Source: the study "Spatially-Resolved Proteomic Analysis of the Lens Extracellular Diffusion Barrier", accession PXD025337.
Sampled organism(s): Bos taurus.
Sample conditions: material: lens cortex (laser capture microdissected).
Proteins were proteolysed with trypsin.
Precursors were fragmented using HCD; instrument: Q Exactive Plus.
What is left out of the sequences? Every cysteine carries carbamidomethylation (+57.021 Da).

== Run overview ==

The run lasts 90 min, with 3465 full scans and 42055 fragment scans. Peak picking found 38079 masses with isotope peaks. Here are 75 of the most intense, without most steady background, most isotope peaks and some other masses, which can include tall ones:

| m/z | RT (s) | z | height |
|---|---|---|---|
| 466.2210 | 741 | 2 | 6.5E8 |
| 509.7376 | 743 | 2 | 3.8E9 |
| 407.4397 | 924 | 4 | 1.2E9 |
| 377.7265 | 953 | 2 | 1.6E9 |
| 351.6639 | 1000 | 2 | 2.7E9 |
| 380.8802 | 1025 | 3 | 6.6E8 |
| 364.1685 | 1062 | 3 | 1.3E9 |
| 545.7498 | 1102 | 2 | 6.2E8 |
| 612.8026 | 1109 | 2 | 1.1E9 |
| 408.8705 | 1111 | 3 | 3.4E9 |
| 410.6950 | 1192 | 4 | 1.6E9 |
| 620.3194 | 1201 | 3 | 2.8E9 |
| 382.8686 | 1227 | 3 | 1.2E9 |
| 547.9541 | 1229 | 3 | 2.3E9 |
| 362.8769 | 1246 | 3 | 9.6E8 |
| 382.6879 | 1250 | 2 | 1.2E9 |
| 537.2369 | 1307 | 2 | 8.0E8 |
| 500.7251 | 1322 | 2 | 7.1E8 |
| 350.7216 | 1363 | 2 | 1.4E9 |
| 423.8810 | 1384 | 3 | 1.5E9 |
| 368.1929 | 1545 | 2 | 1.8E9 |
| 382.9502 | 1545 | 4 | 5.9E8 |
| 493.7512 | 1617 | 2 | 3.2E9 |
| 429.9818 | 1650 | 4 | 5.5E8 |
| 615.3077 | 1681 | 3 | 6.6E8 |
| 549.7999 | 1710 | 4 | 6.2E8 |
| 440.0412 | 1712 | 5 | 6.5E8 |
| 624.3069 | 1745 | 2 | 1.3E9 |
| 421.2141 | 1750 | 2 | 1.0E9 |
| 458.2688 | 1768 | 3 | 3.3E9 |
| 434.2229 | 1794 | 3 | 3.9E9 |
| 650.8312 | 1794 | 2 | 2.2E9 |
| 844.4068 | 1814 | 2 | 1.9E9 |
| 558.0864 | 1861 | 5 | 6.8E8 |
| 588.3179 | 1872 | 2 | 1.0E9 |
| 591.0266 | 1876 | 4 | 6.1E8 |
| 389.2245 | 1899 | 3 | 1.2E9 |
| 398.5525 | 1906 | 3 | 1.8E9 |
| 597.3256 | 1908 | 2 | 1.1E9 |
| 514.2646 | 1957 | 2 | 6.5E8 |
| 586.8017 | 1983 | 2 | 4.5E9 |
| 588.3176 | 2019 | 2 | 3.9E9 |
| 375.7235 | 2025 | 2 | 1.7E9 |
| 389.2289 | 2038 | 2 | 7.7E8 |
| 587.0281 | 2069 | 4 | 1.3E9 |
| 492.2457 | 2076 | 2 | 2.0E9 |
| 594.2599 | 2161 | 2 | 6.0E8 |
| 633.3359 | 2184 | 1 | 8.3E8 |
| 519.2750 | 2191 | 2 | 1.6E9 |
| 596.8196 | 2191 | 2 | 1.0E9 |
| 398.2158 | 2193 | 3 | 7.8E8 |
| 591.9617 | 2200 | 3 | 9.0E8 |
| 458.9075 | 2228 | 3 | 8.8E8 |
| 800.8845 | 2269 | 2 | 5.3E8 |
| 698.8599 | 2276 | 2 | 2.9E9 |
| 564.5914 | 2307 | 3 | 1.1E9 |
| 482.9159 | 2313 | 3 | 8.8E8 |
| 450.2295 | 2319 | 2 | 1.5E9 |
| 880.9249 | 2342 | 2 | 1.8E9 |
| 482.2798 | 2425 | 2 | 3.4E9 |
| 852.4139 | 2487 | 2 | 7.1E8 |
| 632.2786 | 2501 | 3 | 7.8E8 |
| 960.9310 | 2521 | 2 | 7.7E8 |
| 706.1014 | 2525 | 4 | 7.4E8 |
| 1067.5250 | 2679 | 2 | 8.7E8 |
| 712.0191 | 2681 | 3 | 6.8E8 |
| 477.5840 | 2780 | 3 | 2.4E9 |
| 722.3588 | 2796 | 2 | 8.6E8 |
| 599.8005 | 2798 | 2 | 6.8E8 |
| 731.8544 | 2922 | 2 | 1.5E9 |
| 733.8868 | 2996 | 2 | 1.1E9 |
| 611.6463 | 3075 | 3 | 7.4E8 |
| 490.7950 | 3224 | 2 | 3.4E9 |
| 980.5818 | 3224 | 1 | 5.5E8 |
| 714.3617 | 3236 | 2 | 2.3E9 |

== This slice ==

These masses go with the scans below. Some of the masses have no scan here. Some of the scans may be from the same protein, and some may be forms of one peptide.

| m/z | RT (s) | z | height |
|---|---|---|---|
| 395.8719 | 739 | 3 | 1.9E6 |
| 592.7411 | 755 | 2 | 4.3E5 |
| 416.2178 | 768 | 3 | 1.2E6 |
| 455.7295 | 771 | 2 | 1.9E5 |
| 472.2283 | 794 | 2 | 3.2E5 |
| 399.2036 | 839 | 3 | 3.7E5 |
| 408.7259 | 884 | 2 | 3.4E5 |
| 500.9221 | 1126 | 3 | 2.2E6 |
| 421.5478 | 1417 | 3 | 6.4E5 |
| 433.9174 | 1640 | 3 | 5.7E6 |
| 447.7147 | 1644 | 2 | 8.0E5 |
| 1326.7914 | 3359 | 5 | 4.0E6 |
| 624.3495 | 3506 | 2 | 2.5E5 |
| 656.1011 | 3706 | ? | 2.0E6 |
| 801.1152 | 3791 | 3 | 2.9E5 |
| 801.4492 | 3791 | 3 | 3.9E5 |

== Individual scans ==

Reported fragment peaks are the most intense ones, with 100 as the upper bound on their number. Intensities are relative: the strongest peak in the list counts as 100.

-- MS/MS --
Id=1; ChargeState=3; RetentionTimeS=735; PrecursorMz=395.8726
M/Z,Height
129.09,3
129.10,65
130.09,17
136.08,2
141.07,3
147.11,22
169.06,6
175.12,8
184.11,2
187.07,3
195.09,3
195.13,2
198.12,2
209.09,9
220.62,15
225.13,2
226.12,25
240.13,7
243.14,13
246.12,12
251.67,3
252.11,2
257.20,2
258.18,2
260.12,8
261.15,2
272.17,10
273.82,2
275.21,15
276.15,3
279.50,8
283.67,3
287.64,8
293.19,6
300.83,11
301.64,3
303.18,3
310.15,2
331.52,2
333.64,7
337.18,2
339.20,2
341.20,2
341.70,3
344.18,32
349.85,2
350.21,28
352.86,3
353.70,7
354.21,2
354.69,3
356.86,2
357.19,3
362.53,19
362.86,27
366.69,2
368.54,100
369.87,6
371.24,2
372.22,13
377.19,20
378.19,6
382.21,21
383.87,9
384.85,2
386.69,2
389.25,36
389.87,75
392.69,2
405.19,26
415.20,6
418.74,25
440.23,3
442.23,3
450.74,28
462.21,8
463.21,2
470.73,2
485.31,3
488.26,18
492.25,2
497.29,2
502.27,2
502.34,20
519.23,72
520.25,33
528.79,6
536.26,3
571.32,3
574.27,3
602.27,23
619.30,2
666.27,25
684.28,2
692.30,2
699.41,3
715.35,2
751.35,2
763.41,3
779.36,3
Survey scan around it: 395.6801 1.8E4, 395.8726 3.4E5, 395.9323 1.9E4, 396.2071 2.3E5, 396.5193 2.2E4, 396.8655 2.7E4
Ion assignments:
389.87: precursor-H2O³⁺
519.23: b6-H2O
129.10: y1-H2O
389.25: y3
450.74: y8²⁺
350.21: y7-CH4SO²⁺
405.19: b4-H2O
418.74: y8-CH4SO²⁺
666.27: b7-H2O
147.11: y1
382.21: y7²⁺
502.34: y4
130.09: y1-NH3
275.21: y2
243.14: int NK
372.22: y3-NH3
300.83: y8³⁺
462.21: b5-H2O
260.12: b6-H2O²⁺
333.64: b7-H2O²⁺
353.70: y6²⁺
169.06: b2-H2O
528.79: y10²⁺
442.23: y8-NH3²⁺
352.86: y10³⁺
485.31: y4-NH3
699.41: y7-CH4SO
251.67: y4²⁺
195.09: int HG
763.41: y7
187.07: b2
779.36: b8-H2O
371.24: y3-H2O
257.20: y2-H2O
195.13: y3²⁺
258.18: y2-NH3
252.11: int HGG
684.28: b7
Assignment: EGVHGGM(ox)INKK (prob. 0.99)
From: Profilin-1 (PFN1, P02584)

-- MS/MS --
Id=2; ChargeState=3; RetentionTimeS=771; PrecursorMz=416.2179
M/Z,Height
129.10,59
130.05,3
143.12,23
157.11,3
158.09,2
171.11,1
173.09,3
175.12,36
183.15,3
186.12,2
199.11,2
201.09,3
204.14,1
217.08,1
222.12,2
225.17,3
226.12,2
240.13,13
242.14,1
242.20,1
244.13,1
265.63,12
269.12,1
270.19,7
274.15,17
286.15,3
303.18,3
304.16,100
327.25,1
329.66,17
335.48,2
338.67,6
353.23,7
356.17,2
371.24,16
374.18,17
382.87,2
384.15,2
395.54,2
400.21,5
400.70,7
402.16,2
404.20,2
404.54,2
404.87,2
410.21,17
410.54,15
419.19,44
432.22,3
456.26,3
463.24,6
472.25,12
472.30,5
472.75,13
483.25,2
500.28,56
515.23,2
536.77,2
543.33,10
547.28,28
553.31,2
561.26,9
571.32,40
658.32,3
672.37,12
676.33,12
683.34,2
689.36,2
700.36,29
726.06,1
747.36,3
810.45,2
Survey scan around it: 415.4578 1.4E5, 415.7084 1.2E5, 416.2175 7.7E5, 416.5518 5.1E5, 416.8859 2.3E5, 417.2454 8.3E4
Ion assignments:
304.16: y2
500.28: b4
419.19: y3
571.32: b5
175.12: y1
700.36: b6
547.28: y4
274.15: y4²⁺
374.18: y6²⁺
329.66: y5-H2O²⁺
410.21: precursor-H2O³⁺
371.24: b3
410.54: precursor-NH3³⁺
472.75: b8²⁺+i
676.33: y5
672.37: a6
265.63: y4-NH3²⁺
472.25: b8²⁺
543.33: a5
270.19: b2
353.23: b3-H2O
463.24: b8-H2O²⁺
338.67: y5²⁺
173.09: int EA-CO
201.09: int EA
157.11: y1-H2O
658.32: y5-H2O
747.36: y6
286.15: y2-H2O
158.09: y1-NH3
810.45: b7-H2O
483.25: b4-NH3
553.31: b5-H2O
186.12: b3²⁺
536.77: b9²⁺
402.16: y3-NH3
683.34: b6-NH3
244.13: int KN(deam)
242.20: a2
Assignment: RITEAEKN(deam)ER (prob. 0.99)
From: Ezrin (EZR, P31976)

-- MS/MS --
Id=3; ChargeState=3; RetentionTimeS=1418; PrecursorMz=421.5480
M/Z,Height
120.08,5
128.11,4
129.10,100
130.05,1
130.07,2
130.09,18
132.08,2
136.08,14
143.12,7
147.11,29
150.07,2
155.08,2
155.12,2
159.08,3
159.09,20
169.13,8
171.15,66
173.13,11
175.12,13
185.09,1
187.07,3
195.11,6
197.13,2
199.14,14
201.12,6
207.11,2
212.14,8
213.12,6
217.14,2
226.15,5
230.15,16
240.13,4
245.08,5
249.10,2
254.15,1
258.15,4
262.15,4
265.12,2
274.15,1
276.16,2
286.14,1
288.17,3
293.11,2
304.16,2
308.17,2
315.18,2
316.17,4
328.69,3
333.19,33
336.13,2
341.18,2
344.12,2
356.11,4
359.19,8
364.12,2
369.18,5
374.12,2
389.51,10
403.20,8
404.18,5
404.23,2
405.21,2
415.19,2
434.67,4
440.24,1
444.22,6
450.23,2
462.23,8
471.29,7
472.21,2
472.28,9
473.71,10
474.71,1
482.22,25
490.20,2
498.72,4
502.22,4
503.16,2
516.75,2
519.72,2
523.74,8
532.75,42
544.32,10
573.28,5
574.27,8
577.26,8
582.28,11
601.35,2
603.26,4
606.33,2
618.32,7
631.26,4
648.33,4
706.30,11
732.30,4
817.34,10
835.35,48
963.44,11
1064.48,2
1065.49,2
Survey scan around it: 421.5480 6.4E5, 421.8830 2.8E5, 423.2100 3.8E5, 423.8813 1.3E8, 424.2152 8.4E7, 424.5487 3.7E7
Ion assignments:
129.10: y1-H2O
171.15: a2
835.35: y6
532.75: y8²⁺
333.19: y2
147.11: y1
482.22: y7²⁺
159.09: imm. W
130.09: y1-NH3
230.15: int TK
199.14: b2
963.44: y7
582.28: y9²⁺
173.13: int VT-CO
706.30: y5
473.71: y7-NH3²⁺
817.34: y6-H2O
359.19: int TKE
523.74: y8-H2O²⁺
462.23: y3
577.26: y4
212.14: int TK-H2O
201.12: int VT
444.22: y3-H2O
573.28: y9-H2O²⁺
245.08: int ED
356.11: int EED-H2O
258.15: int KE
316.17: y2-NH3
240.13: int KE-H2O
502.22: int KEED
503.16: int EEDE
1065.49: y8+i
341.18: int TKE-H2O
374.12: int EED
1064.48: y8
315.18: y2-H2O
Assignment: VVTKEEDEWK (prob. 0.99)
From: CDV3 homolog (CDV3, E1BEM3)

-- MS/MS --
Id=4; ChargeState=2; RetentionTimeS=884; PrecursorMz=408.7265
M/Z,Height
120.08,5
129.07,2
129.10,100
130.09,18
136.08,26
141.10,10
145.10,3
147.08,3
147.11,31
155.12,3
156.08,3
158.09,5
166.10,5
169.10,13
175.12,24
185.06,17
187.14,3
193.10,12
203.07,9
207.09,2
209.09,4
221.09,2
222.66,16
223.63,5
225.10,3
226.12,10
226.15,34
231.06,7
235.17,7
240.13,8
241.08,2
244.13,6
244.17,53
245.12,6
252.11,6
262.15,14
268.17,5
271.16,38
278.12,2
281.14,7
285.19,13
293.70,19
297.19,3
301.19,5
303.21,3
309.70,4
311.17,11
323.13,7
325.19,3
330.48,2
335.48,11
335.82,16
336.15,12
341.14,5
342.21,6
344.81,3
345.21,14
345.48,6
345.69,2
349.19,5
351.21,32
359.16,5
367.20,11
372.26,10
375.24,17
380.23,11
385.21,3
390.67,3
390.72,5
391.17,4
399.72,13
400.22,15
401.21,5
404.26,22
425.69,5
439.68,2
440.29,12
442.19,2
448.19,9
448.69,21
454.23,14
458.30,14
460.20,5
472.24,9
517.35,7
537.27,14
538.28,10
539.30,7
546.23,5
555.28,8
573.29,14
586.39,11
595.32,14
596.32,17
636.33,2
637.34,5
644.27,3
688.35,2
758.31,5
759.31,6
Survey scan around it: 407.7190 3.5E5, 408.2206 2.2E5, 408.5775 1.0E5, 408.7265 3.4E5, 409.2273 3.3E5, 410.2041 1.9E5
Ion assignments:
129.10: y1-H2O
244.17: y2
226.15: y2-H2O
351.21: y6²⁺
147.11: y1
293.70: y5²⁺
130.09: y1-NH3
573.29: b5
345.21: y3
454.23: b4-H2O
458.30: y4
399.72: precursor-H2O²⁺
285.19: y5-NH3²⁺
440.29: y4-H2O
586.39: y5
203.07: a2
472.24: b4
555.28: b5-H2O
231.06: b2
342.21: y6-H2O²⁺
341.14: b3-H2O
359.16: b3
Assignment: DDKLTPK (prob. 0.99)
From: Ezrin (EZR, P31976) (or a close relative)

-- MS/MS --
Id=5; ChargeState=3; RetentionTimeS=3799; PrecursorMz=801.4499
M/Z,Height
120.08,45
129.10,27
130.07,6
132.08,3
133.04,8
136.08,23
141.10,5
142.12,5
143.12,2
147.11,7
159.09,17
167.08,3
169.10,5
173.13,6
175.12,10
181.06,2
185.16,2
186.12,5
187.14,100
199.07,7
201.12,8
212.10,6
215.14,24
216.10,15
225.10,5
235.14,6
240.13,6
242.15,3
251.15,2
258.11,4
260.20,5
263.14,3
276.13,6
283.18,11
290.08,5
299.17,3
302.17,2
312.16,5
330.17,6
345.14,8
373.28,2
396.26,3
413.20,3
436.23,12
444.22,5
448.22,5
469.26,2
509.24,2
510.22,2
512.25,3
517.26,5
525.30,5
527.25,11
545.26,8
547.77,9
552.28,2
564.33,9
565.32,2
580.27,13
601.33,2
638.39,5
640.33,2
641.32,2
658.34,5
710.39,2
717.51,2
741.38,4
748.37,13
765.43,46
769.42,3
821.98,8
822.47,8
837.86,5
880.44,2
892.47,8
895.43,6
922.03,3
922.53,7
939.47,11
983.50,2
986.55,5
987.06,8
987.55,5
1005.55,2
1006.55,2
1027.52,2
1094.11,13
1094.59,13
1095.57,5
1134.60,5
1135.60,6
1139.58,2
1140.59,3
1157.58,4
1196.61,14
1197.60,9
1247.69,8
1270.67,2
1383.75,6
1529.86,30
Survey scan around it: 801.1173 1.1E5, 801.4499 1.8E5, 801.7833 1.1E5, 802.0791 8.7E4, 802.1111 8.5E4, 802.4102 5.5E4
Ion assignments:
187.14: y3²⁺
765.43: y13²⁺
120.08: imm. F
1529.86: y13
129.10: y1-H2O
215.14: b2
1094.11: y19²⁺
283.18: int PGK
821.98: y14²⁺
892.47: y7
1247.69: y10
345.14: int SQE
147.11: y1
922.53: y16²⁺+i
330.17: int ESL
1135.60: y9+i
1134.60: y9
312.16: int ESL-H2O
638.39: int PGKLEI
260.20: y2
987.55: y8-H2O
986.55: y17²⁺
525.30: int PGKLE
741.38: b7-H2O
396.26: int IPGK
413.20: b4-NH3
922.03: y16²⁺
1006.55: y8+i
302.17: b3
1005.55: y8
373.28: y3
Assignment: TISQESLIPGKLEINFEELLK isolated at M+1 (prob. 0.99)
From: Nexilin (NEXN, E1BDF0)

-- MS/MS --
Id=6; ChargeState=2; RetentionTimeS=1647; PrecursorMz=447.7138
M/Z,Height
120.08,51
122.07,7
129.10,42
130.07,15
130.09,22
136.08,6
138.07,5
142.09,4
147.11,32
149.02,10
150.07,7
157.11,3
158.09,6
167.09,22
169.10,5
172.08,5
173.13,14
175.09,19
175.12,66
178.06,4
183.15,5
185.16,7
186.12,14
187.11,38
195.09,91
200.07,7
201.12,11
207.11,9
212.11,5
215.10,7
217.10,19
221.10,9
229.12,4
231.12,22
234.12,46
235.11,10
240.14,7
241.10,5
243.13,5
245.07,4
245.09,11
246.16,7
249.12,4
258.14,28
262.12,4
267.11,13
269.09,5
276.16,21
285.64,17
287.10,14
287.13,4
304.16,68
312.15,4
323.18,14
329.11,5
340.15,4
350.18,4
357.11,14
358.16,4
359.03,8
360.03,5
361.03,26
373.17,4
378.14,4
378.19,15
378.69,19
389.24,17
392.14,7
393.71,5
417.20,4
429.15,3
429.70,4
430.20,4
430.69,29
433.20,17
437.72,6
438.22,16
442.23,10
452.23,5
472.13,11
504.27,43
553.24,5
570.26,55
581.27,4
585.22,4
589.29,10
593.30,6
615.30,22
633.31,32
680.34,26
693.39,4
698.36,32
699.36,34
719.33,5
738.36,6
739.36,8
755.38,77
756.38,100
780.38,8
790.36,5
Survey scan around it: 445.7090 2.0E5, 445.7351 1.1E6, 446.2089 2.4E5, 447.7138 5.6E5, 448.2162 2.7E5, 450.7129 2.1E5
Ion assignments:
120.08: imm. F
234.12: a2
504.27: y4
129.10: y1-H2O
633.31: y5
147.11: y1
258.14: y2-H2O
130.09: y1-NH3
615.30: y5-H2O
276.16: y2
389.24: y3
245.09: b2-NH3
780.38: y6
392.14: int FED
262.12: b2
358.16: int EDI
340.15: int EDI-H2O
Assignment: NFEDIEK (prob. 0.99)
From: Nexilin (NEXN, E1BDF0)

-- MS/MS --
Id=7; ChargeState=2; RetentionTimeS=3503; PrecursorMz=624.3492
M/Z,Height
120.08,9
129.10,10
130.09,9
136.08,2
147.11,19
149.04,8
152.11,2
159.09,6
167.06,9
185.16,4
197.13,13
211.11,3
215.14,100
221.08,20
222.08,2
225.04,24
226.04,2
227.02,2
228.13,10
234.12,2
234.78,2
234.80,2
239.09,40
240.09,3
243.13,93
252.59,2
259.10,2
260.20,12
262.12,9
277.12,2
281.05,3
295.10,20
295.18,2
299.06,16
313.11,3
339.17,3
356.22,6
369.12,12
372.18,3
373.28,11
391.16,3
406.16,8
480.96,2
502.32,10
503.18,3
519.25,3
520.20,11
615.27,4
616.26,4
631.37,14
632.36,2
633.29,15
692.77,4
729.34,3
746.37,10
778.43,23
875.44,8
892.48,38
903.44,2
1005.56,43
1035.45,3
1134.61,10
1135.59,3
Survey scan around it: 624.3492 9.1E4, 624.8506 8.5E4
Ion assignments:
215.14: a2
243.13: b2
1005.56: y8
892.48: y7
778.43: y6
147.11: y1
631.37: y5
260.20: y2
373.28: y3
520.20: int NFEE
228.13: int IN
1134.61: y9
502.32: y4
129.10: y1-H2O
746.37: b6
120.08: imm. F
130.09: y1-NH3
262.12: int NF
875.44: y7-NH3
406.16: int FEE
356.22: b3
519.25: int FEEL
372.18: int EEL
391.16: int NFE
729.34: b6-NH3
234.12: int NF-CO
277.12: int FE
Assignment: LEINFEELLK (prob. 0.99)
From: Nexilin (NEXN, E1BDF0)

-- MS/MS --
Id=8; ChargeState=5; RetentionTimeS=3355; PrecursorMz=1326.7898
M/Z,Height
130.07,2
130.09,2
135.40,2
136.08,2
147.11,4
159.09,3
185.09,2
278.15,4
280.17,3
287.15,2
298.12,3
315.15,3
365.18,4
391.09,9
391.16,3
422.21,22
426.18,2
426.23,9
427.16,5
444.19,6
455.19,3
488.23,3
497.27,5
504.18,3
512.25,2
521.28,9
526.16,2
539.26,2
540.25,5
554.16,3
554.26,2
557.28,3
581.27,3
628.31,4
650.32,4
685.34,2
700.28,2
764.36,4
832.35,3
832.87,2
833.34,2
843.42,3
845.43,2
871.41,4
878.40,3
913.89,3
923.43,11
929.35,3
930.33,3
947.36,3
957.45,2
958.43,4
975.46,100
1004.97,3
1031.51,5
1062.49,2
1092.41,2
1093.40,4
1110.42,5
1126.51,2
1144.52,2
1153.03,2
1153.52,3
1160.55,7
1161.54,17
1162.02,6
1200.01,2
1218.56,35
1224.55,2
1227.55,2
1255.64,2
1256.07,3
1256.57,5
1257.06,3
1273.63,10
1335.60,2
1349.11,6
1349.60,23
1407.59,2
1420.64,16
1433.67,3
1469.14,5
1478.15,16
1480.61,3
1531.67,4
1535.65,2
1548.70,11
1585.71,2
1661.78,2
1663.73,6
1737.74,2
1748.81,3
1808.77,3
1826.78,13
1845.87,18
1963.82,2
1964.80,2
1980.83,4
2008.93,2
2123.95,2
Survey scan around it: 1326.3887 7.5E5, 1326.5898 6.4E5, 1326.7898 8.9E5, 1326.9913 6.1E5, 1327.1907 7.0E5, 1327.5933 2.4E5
Ion assignments: none made
Assignment: none found

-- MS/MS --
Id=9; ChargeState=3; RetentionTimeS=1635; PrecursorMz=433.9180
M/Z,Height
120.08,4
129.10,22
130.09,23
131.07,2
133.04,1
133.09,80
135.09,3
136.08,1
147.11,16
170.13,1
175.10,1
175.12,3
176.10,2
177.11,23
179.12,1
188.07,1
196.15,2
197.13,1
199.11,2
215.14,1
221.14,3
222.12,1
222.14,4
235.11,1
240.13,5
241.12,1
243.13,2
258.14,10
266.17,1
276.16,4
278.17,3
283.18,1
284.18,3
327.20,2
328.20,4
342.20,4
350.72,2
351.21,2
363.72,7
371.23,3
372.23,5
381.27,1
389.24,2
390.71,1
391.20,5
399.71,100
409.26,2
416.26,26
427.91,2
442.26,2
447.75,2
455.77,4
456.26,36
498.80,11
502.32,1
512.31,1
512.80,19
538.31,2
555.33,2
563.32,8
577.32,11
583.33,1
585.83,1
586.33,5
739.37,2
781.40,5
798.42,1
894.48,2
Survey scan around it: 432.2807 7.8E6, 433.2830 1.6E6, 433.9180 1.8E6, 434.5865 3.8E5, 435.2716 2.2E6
Ion assignments:
399.71: b6²⁺
456.26: b7²⁺
130.09: y1-NH3
129.10: y1-H2O
512.80: b8²⁺
147.11: y1
577.32: b9²⁺
258.14: y2-H2O
563.32: y9-H2O²⁺
781.40: b6-NH3
391.20: b6-NH3²⁺
342.20: b5²⁺
276.16: y2
278.17: b4²⁺
371.23: y3-H2O
389.24: y3
538.31: b4-NH3
409.26: b3-NH3
894.48: b7-NH3
555.33: b4
427.91: precursor-H2O³⁺
243.13: int IE
447.75: b7-NH3²⁺
390.71: b6-H2O²⁺
502.32: y4
798.42: b6
215.14: int IE-CO
Assignment: RRIEQDLLEK (prob. 0.99)
From: Nexilin (NEXN, E1BDF0)

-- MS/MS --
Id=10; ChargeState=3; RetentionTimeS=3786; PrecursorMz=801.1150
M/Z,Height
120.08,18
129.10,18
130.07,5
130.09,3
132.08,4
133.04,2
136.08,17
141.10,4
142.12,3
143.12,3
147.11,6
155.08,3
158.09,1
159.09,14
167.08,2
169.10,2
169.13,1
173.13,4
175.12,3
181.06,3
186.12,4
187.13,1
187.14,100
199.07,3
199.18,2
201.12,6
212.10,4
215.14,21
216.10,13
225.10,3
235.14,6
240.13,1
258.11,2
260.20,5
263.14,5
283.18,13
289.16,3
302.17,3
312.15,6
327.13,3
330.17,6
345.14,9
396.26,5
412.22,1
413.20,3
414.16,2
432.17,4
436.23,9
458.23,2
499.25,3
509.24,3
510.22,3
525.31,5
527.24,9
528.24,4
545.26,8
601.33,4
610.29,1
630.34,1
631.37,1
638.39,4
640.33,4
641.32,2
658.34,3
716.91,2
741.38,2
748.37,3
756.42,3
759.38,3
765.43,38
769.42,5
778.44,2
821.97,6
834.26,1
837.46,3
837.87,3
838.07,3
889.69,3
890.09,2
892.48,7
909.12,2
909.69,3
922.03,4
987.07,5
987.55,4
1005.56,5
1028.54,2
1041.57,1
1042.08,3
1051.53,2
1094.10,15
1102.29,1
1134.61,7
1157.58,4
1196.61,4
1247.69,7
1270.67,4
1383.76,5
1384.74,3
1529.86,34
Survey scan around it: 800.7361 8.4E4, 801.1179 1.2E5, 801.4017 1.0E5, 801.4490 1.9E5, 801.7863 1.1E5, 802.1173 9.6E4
Relative to scan 7, the neutral mass is about 1153.64 Da heavier. Shared peaks include scan 7's y1, y2, y5, y6, y7, y8 and y9.
Ion assignments:
187.14: y3²⁺
765.43: y13²⁺
1529.86: y13
215.14: b2
129.10: y1-H2O
120.08: imm. F
1094.10: y19²⁺
283.18: int PGK
216.10: int SQ
345.14: int SQE
1247.69: y10
1134.61: y9
892.48: y7
821.97: y14²⁺
312.15: int ESL-H2O
330.17: int ESL
201.12: int IS
147.11: y1
1005.56: y8
525.31: int PGKLE
260.20: y2
396.26: int IPGK
186.12: int GK
922.03: y16²⁺
432.17: int SQES
638.39: int PGKLEI
173.13: int IS-CO
987.55: y8-H2O
302.17: b3
130.09: y1-NH3
413.20: b4-NH3
155.08: int PG
756.42: y13-H2O²⁺
327.13: int SQE-H2O
1042.08: y18-NH3²⁺
258.11: int QE
741.38: b7-H2O
716.91: y12²⁺
458.23: int ISQE
778.44: y6
631.37: y5
1041.57: y18-H2O²⁺
412.22: b4-H2O
Assignment: TISQESLIPGKLEINFEELLK (prob. 0.99)
From: Nexilin (NEXN, E1BDF0)

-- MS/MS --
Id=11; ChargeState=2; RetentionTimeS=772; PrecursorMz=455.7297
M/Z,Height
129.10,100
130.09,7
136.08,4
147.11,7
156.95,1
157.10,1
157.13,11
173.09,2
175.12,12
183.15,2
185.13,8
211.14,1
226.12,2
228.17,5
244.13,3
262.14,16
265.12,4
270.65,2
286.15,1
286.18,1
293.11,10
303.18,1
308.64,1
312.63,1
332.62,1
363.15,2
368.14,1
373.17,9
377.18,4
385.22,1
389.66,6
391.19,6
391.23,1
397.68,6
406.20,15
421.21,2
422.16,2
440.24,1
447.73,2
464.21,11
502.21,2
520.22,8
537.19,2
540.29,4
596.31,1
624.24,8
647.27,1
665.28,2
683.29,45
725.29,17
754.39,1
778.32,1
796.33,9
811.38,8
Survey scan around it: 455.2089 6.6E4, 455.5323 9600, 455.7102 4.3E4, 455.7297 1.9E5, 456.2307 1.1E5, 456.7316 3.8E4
Ion assignments:
129.10: y1-H2O
683.29: y5
262.14: y2
406.20: y6²⁺
373.17: y3-H2O
811.38: y6
520.22: y4
130.09: y1-NH3
147.11: y1
397.68: y6-NH3²⁺
391.19: y3
228.17: b2
136.08: imm. Y
244.13: y2-H2O
537.19: int YEED
665.28: y5-H2O
422.16: int YEE
502.21: y4-H2O
211.14: b2-NH3
Assignment: VKYEEDK (prob. 0.99)
From: Nexilin (NEXN, E1BDF0)

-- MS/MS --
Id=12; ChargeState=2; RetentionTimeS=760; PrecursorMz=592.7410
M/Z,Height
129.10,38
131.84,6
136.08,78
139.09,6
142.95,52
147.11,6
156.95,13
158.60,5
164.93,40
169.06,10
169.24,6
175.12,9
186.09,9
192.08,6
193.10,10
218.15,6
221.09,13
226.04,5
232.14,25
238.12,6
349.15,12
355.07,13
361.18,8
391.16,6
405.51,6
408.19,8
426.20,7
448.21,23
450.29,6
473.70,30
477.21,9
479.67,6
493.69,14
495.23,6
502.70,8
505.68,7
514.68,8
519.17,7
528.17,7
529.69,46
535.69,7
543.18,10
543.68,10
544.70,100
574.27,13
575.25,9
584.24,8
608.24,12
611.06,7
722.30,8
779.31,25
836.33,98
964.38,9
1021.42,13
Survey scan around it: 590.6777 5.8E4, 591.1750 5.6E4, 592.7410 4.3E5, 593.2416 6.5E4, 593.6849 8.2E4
Ion assignments:
836.33: y8
136.08: imm. Y
473.70: y9-H2O²⁺
232.14: y2
779.31: y7
448.21: y4
1021.42: y10
221.09: b2
349.15: b3
608.24: y5
193.10: a2
964.38: y9
175.12: y1
186.09: int GQ
584.24: precursor-NH3²⁺
722.30: y6
361.18: y3
Assignment: YGQGGNCSEGR (prob. 0.99)
From: Secernin-3 (SCRN3, Q17QS0)

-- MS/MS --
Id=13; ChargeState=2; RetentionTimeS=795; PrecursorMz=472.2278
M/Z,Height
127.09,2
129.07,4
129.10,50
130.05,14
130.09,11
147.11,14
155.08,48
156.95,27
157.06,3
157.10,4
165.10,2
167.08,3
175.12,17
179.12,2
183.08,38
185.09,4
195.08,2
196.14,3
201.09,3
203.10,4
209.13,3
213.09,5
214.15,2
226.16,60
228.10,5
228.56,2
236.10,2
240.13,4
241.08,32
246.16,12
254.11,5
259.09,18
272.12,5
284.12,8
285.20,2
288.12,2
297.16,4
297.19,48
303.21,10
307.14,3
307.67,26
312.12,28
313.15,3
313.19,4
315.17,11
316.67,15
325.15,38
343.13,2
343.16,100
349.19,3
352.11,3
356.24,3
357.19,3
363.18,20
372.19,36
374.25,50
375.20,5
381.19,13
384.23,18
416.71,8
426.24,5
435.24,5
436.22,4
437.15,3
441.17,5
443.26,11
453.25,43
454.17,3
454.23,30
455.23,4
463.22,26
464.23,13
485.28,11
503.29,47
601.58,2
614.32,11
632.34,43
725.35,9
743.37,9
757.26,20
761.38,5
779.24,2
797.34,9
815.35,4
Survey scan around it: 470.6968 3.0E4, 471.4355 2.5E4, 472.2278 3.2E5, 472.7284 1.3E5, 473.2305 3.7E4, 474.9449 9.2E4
Ion assignments:
129.10: y1-H2O
374.25: y3
155.08: a2
503.29: y4
632.34: y5
183.08: b2
372.19: y6-H2O²⁺
312.12: b3
307.67: y5-H2O²⁺
463.22: precursor-H2O²⁺
316.67: y5²⁺
147.11: y1
381.19: y6²⁺
485.28: y4-H2O
614.32: y5-H2O
130.09: y1-NH3
303.21: y2
797.34: b7
743.37: y6-H2O
284.12: a3
416.71: y7²⁺
761.38: y6
356.24: y3-H2O
357.19: int EAR
285.20: y2-H2O
Assignment: (pyro)-QAEEEARK (prob. 0.99)
From: Nexilin (NEXN, E1BDF0)

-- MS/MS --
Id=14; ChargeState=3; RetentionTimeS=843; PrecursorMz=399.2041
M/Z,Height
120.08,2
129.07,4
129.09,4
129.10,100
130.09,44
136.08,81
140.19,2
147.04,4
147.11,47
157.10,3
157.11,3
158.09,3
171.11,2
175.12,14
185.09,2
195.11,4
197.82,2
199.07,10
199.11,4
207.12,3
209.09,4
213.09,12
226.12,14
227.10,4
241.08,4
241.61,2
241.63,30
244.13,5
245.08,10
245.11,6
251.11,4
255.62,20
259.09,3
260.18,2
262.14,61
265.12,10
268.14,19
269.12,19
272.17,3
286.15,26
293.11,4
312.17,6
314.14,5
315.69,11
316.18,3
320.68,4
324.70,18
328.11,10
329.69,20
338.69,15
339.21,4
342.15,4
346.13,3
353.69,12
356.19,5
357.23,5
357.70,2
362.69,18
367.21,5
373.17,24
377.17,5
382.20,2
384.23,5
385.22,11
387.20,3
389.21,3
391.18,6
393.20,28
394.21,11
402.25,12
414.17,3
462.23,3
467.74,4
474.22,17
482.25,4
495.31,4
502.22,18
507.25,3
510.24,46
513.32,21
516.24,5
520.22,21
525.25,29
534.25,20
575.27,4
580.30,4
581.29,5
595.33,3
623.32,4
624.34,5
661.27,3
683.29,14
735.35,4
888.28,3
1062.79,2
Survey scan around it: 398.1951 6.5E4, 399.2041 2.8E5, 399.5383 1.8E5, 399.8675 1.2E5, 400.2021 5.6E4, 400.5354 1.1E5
Compared with scan 11, the neutral mass is about 285.15 Da heavier. The peaks in common include scan 11's y1, y2, y3, y4 and y5. Moved by the same mass: scan 11's b2 to 513.32 (b4 here).
Ion assignments:
129.10: y1-H2O
136.08: imm. Y
262.14: y2
147.11: y1
130.09: y1-NH3
525.25: b8²⁺
393.20: precursor-H2O³⁺
286.15: b2
373.17: y3-H2O
513.32: b4
520.22: y4
329.69: b5-H2O²⁺
268.14: b2-H2O
269.12: b2-NH3
502.22: y4-H2O
338.69: b5²⁺
683.29: y5
394.21: b6-H2O²⁺
385.22: b3
245.08: int ED
265.12: int YE-CO
391.18: y3
245.11: y2-NH3
357.23: a3
244.13: y2-H2O
516.24: b8-H2O²⁺
356.19: y8³⁺
367.21: b3-H2O
342.15: y5²⁺
467.74: b7²⁺
241.08: int EE-H2O
293.11: int YE
495.31: b4-H2O
259.09: int EE
Assignment: ERVKYEEDK (prob. 0.99)
From: Nexilin (NEXN, E1BDF0)

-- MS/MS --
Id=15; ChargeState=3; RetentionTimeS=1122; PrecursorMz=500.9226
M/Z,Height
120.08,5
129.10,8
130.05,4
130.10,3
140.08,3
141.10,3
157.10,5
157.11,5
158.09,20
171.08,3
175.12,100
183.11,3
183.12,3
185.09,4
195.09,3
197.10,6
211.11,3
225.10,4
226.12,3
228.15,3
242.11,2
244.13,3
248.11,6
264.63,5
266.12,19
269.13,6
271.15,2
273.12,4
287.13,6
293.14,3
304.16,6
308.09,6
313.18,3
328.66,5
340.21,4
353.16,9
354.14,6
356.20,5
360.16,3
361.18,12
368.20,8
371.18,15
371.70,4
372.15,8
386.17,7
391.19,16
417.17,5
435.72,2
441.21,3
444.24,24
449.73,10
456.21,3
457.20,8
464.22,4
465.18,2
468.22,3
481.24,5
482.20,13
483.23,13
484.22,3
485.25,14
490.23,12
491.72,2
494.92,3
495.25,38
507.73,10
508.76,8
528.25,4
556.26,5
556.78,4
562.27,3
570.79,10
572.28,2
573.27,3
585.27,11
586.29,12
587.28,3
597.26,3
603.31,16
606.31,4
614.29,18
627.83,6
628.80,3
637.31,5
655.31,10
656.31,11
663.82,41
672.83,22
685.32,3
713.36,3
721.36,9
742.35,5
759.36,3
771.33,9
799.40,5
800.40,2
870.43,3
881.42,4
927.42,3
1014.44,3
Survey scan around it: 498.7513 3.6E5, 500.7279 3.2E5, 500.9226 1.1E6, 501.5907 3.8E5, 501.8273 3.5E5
Ion assignments:
175.12: y1
663.82: b12²⁺
495.25: precursor-NH3³⁺
444.24: y8²⁺
672.83: y12²⁺
158.09: y1-NH3
614.29: b5
603.31: y5
485.25: b4
586.29: y5-NH3
361.18: y3
490.23: y4
570.79: b10²⁺
655.31: b12-NH3²⁺
449.73: b8²⁺
508.76: y9²⁺
742.35: b7
799.40: y7-NH3
157.11: y1-H2O
637.31: y11²⁺
356.20: b3
606.31: b11²⁺
881.42: b8-NH3
371.70: y6-NH3²⁺
273.12: y2-NH3
685.32: b6
494.92: precursor-H2O³⁺
628.80: y11-NH3²⁺
597.26: b5-NH3
228.15: b2
468.22: b4-NH3
441.21: b8-NH3²⁺
Assignment: RAQEEAGRLEADR (prob. 0.99)
From: Ezrin (EZR, P31976)

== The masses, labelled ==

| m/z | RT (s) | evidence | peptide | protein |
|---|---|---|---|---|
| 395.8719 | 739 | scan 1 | EGVHGGM(ox)INKK | PFN1 |
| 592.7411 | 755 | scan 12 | YGQGGNCSEGR | SCRN3 |
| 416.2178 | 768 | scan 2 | RITEAEKN(deam)ER | EZR |
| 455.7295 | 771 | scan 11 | VKYEEDK | NEXN |
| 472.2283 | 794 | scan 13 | (pyro)-QAEEEARK | NEXN |
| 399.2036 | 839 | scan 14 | ERVKYEEDK | NEXN |
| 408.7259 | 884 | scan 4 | DDKLTPK | EZR (or a close relative) |
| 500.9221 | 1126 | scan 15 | RAQEEAGRLEADR | EZR |
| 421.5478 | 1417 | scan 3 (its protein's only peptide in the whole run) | VVTKEEDEWK | CDV3 (rests on one peptide) |
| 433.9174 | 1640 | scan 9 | RRIEQDLLEK | NEXN |
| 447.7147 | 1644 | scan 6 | NFEDIEK | NEXN |
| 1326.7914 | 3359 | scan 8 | no label | - |
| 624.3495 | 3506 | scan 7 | LEINFEELLK | NEXN |
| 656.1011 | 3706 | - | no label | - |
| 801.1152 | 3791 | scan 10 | TISQESLIPGKLEINFEELLK | NEXN |
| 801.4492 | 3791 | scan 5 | TISQESLIPGKLEINFEELLK isolated at M+1 | NEXN |

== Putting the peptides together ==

- Scans 2, 4 and 15: 3 peptides of Ezrin (EZR, P31976). These scans cover residues 231-237, 381-393 and 512-521 of its 581 residues. 1 of the peptides could also come from a close relative.
- Scans 5, 6, 7, 9, 10, 11, 13 and 14: 7 peptides of Nexilin (NEXN, E1BDF0). These scans cover residues 127-136, 188-194, 200-208, 265-272 and 363-383 of its 675 residues.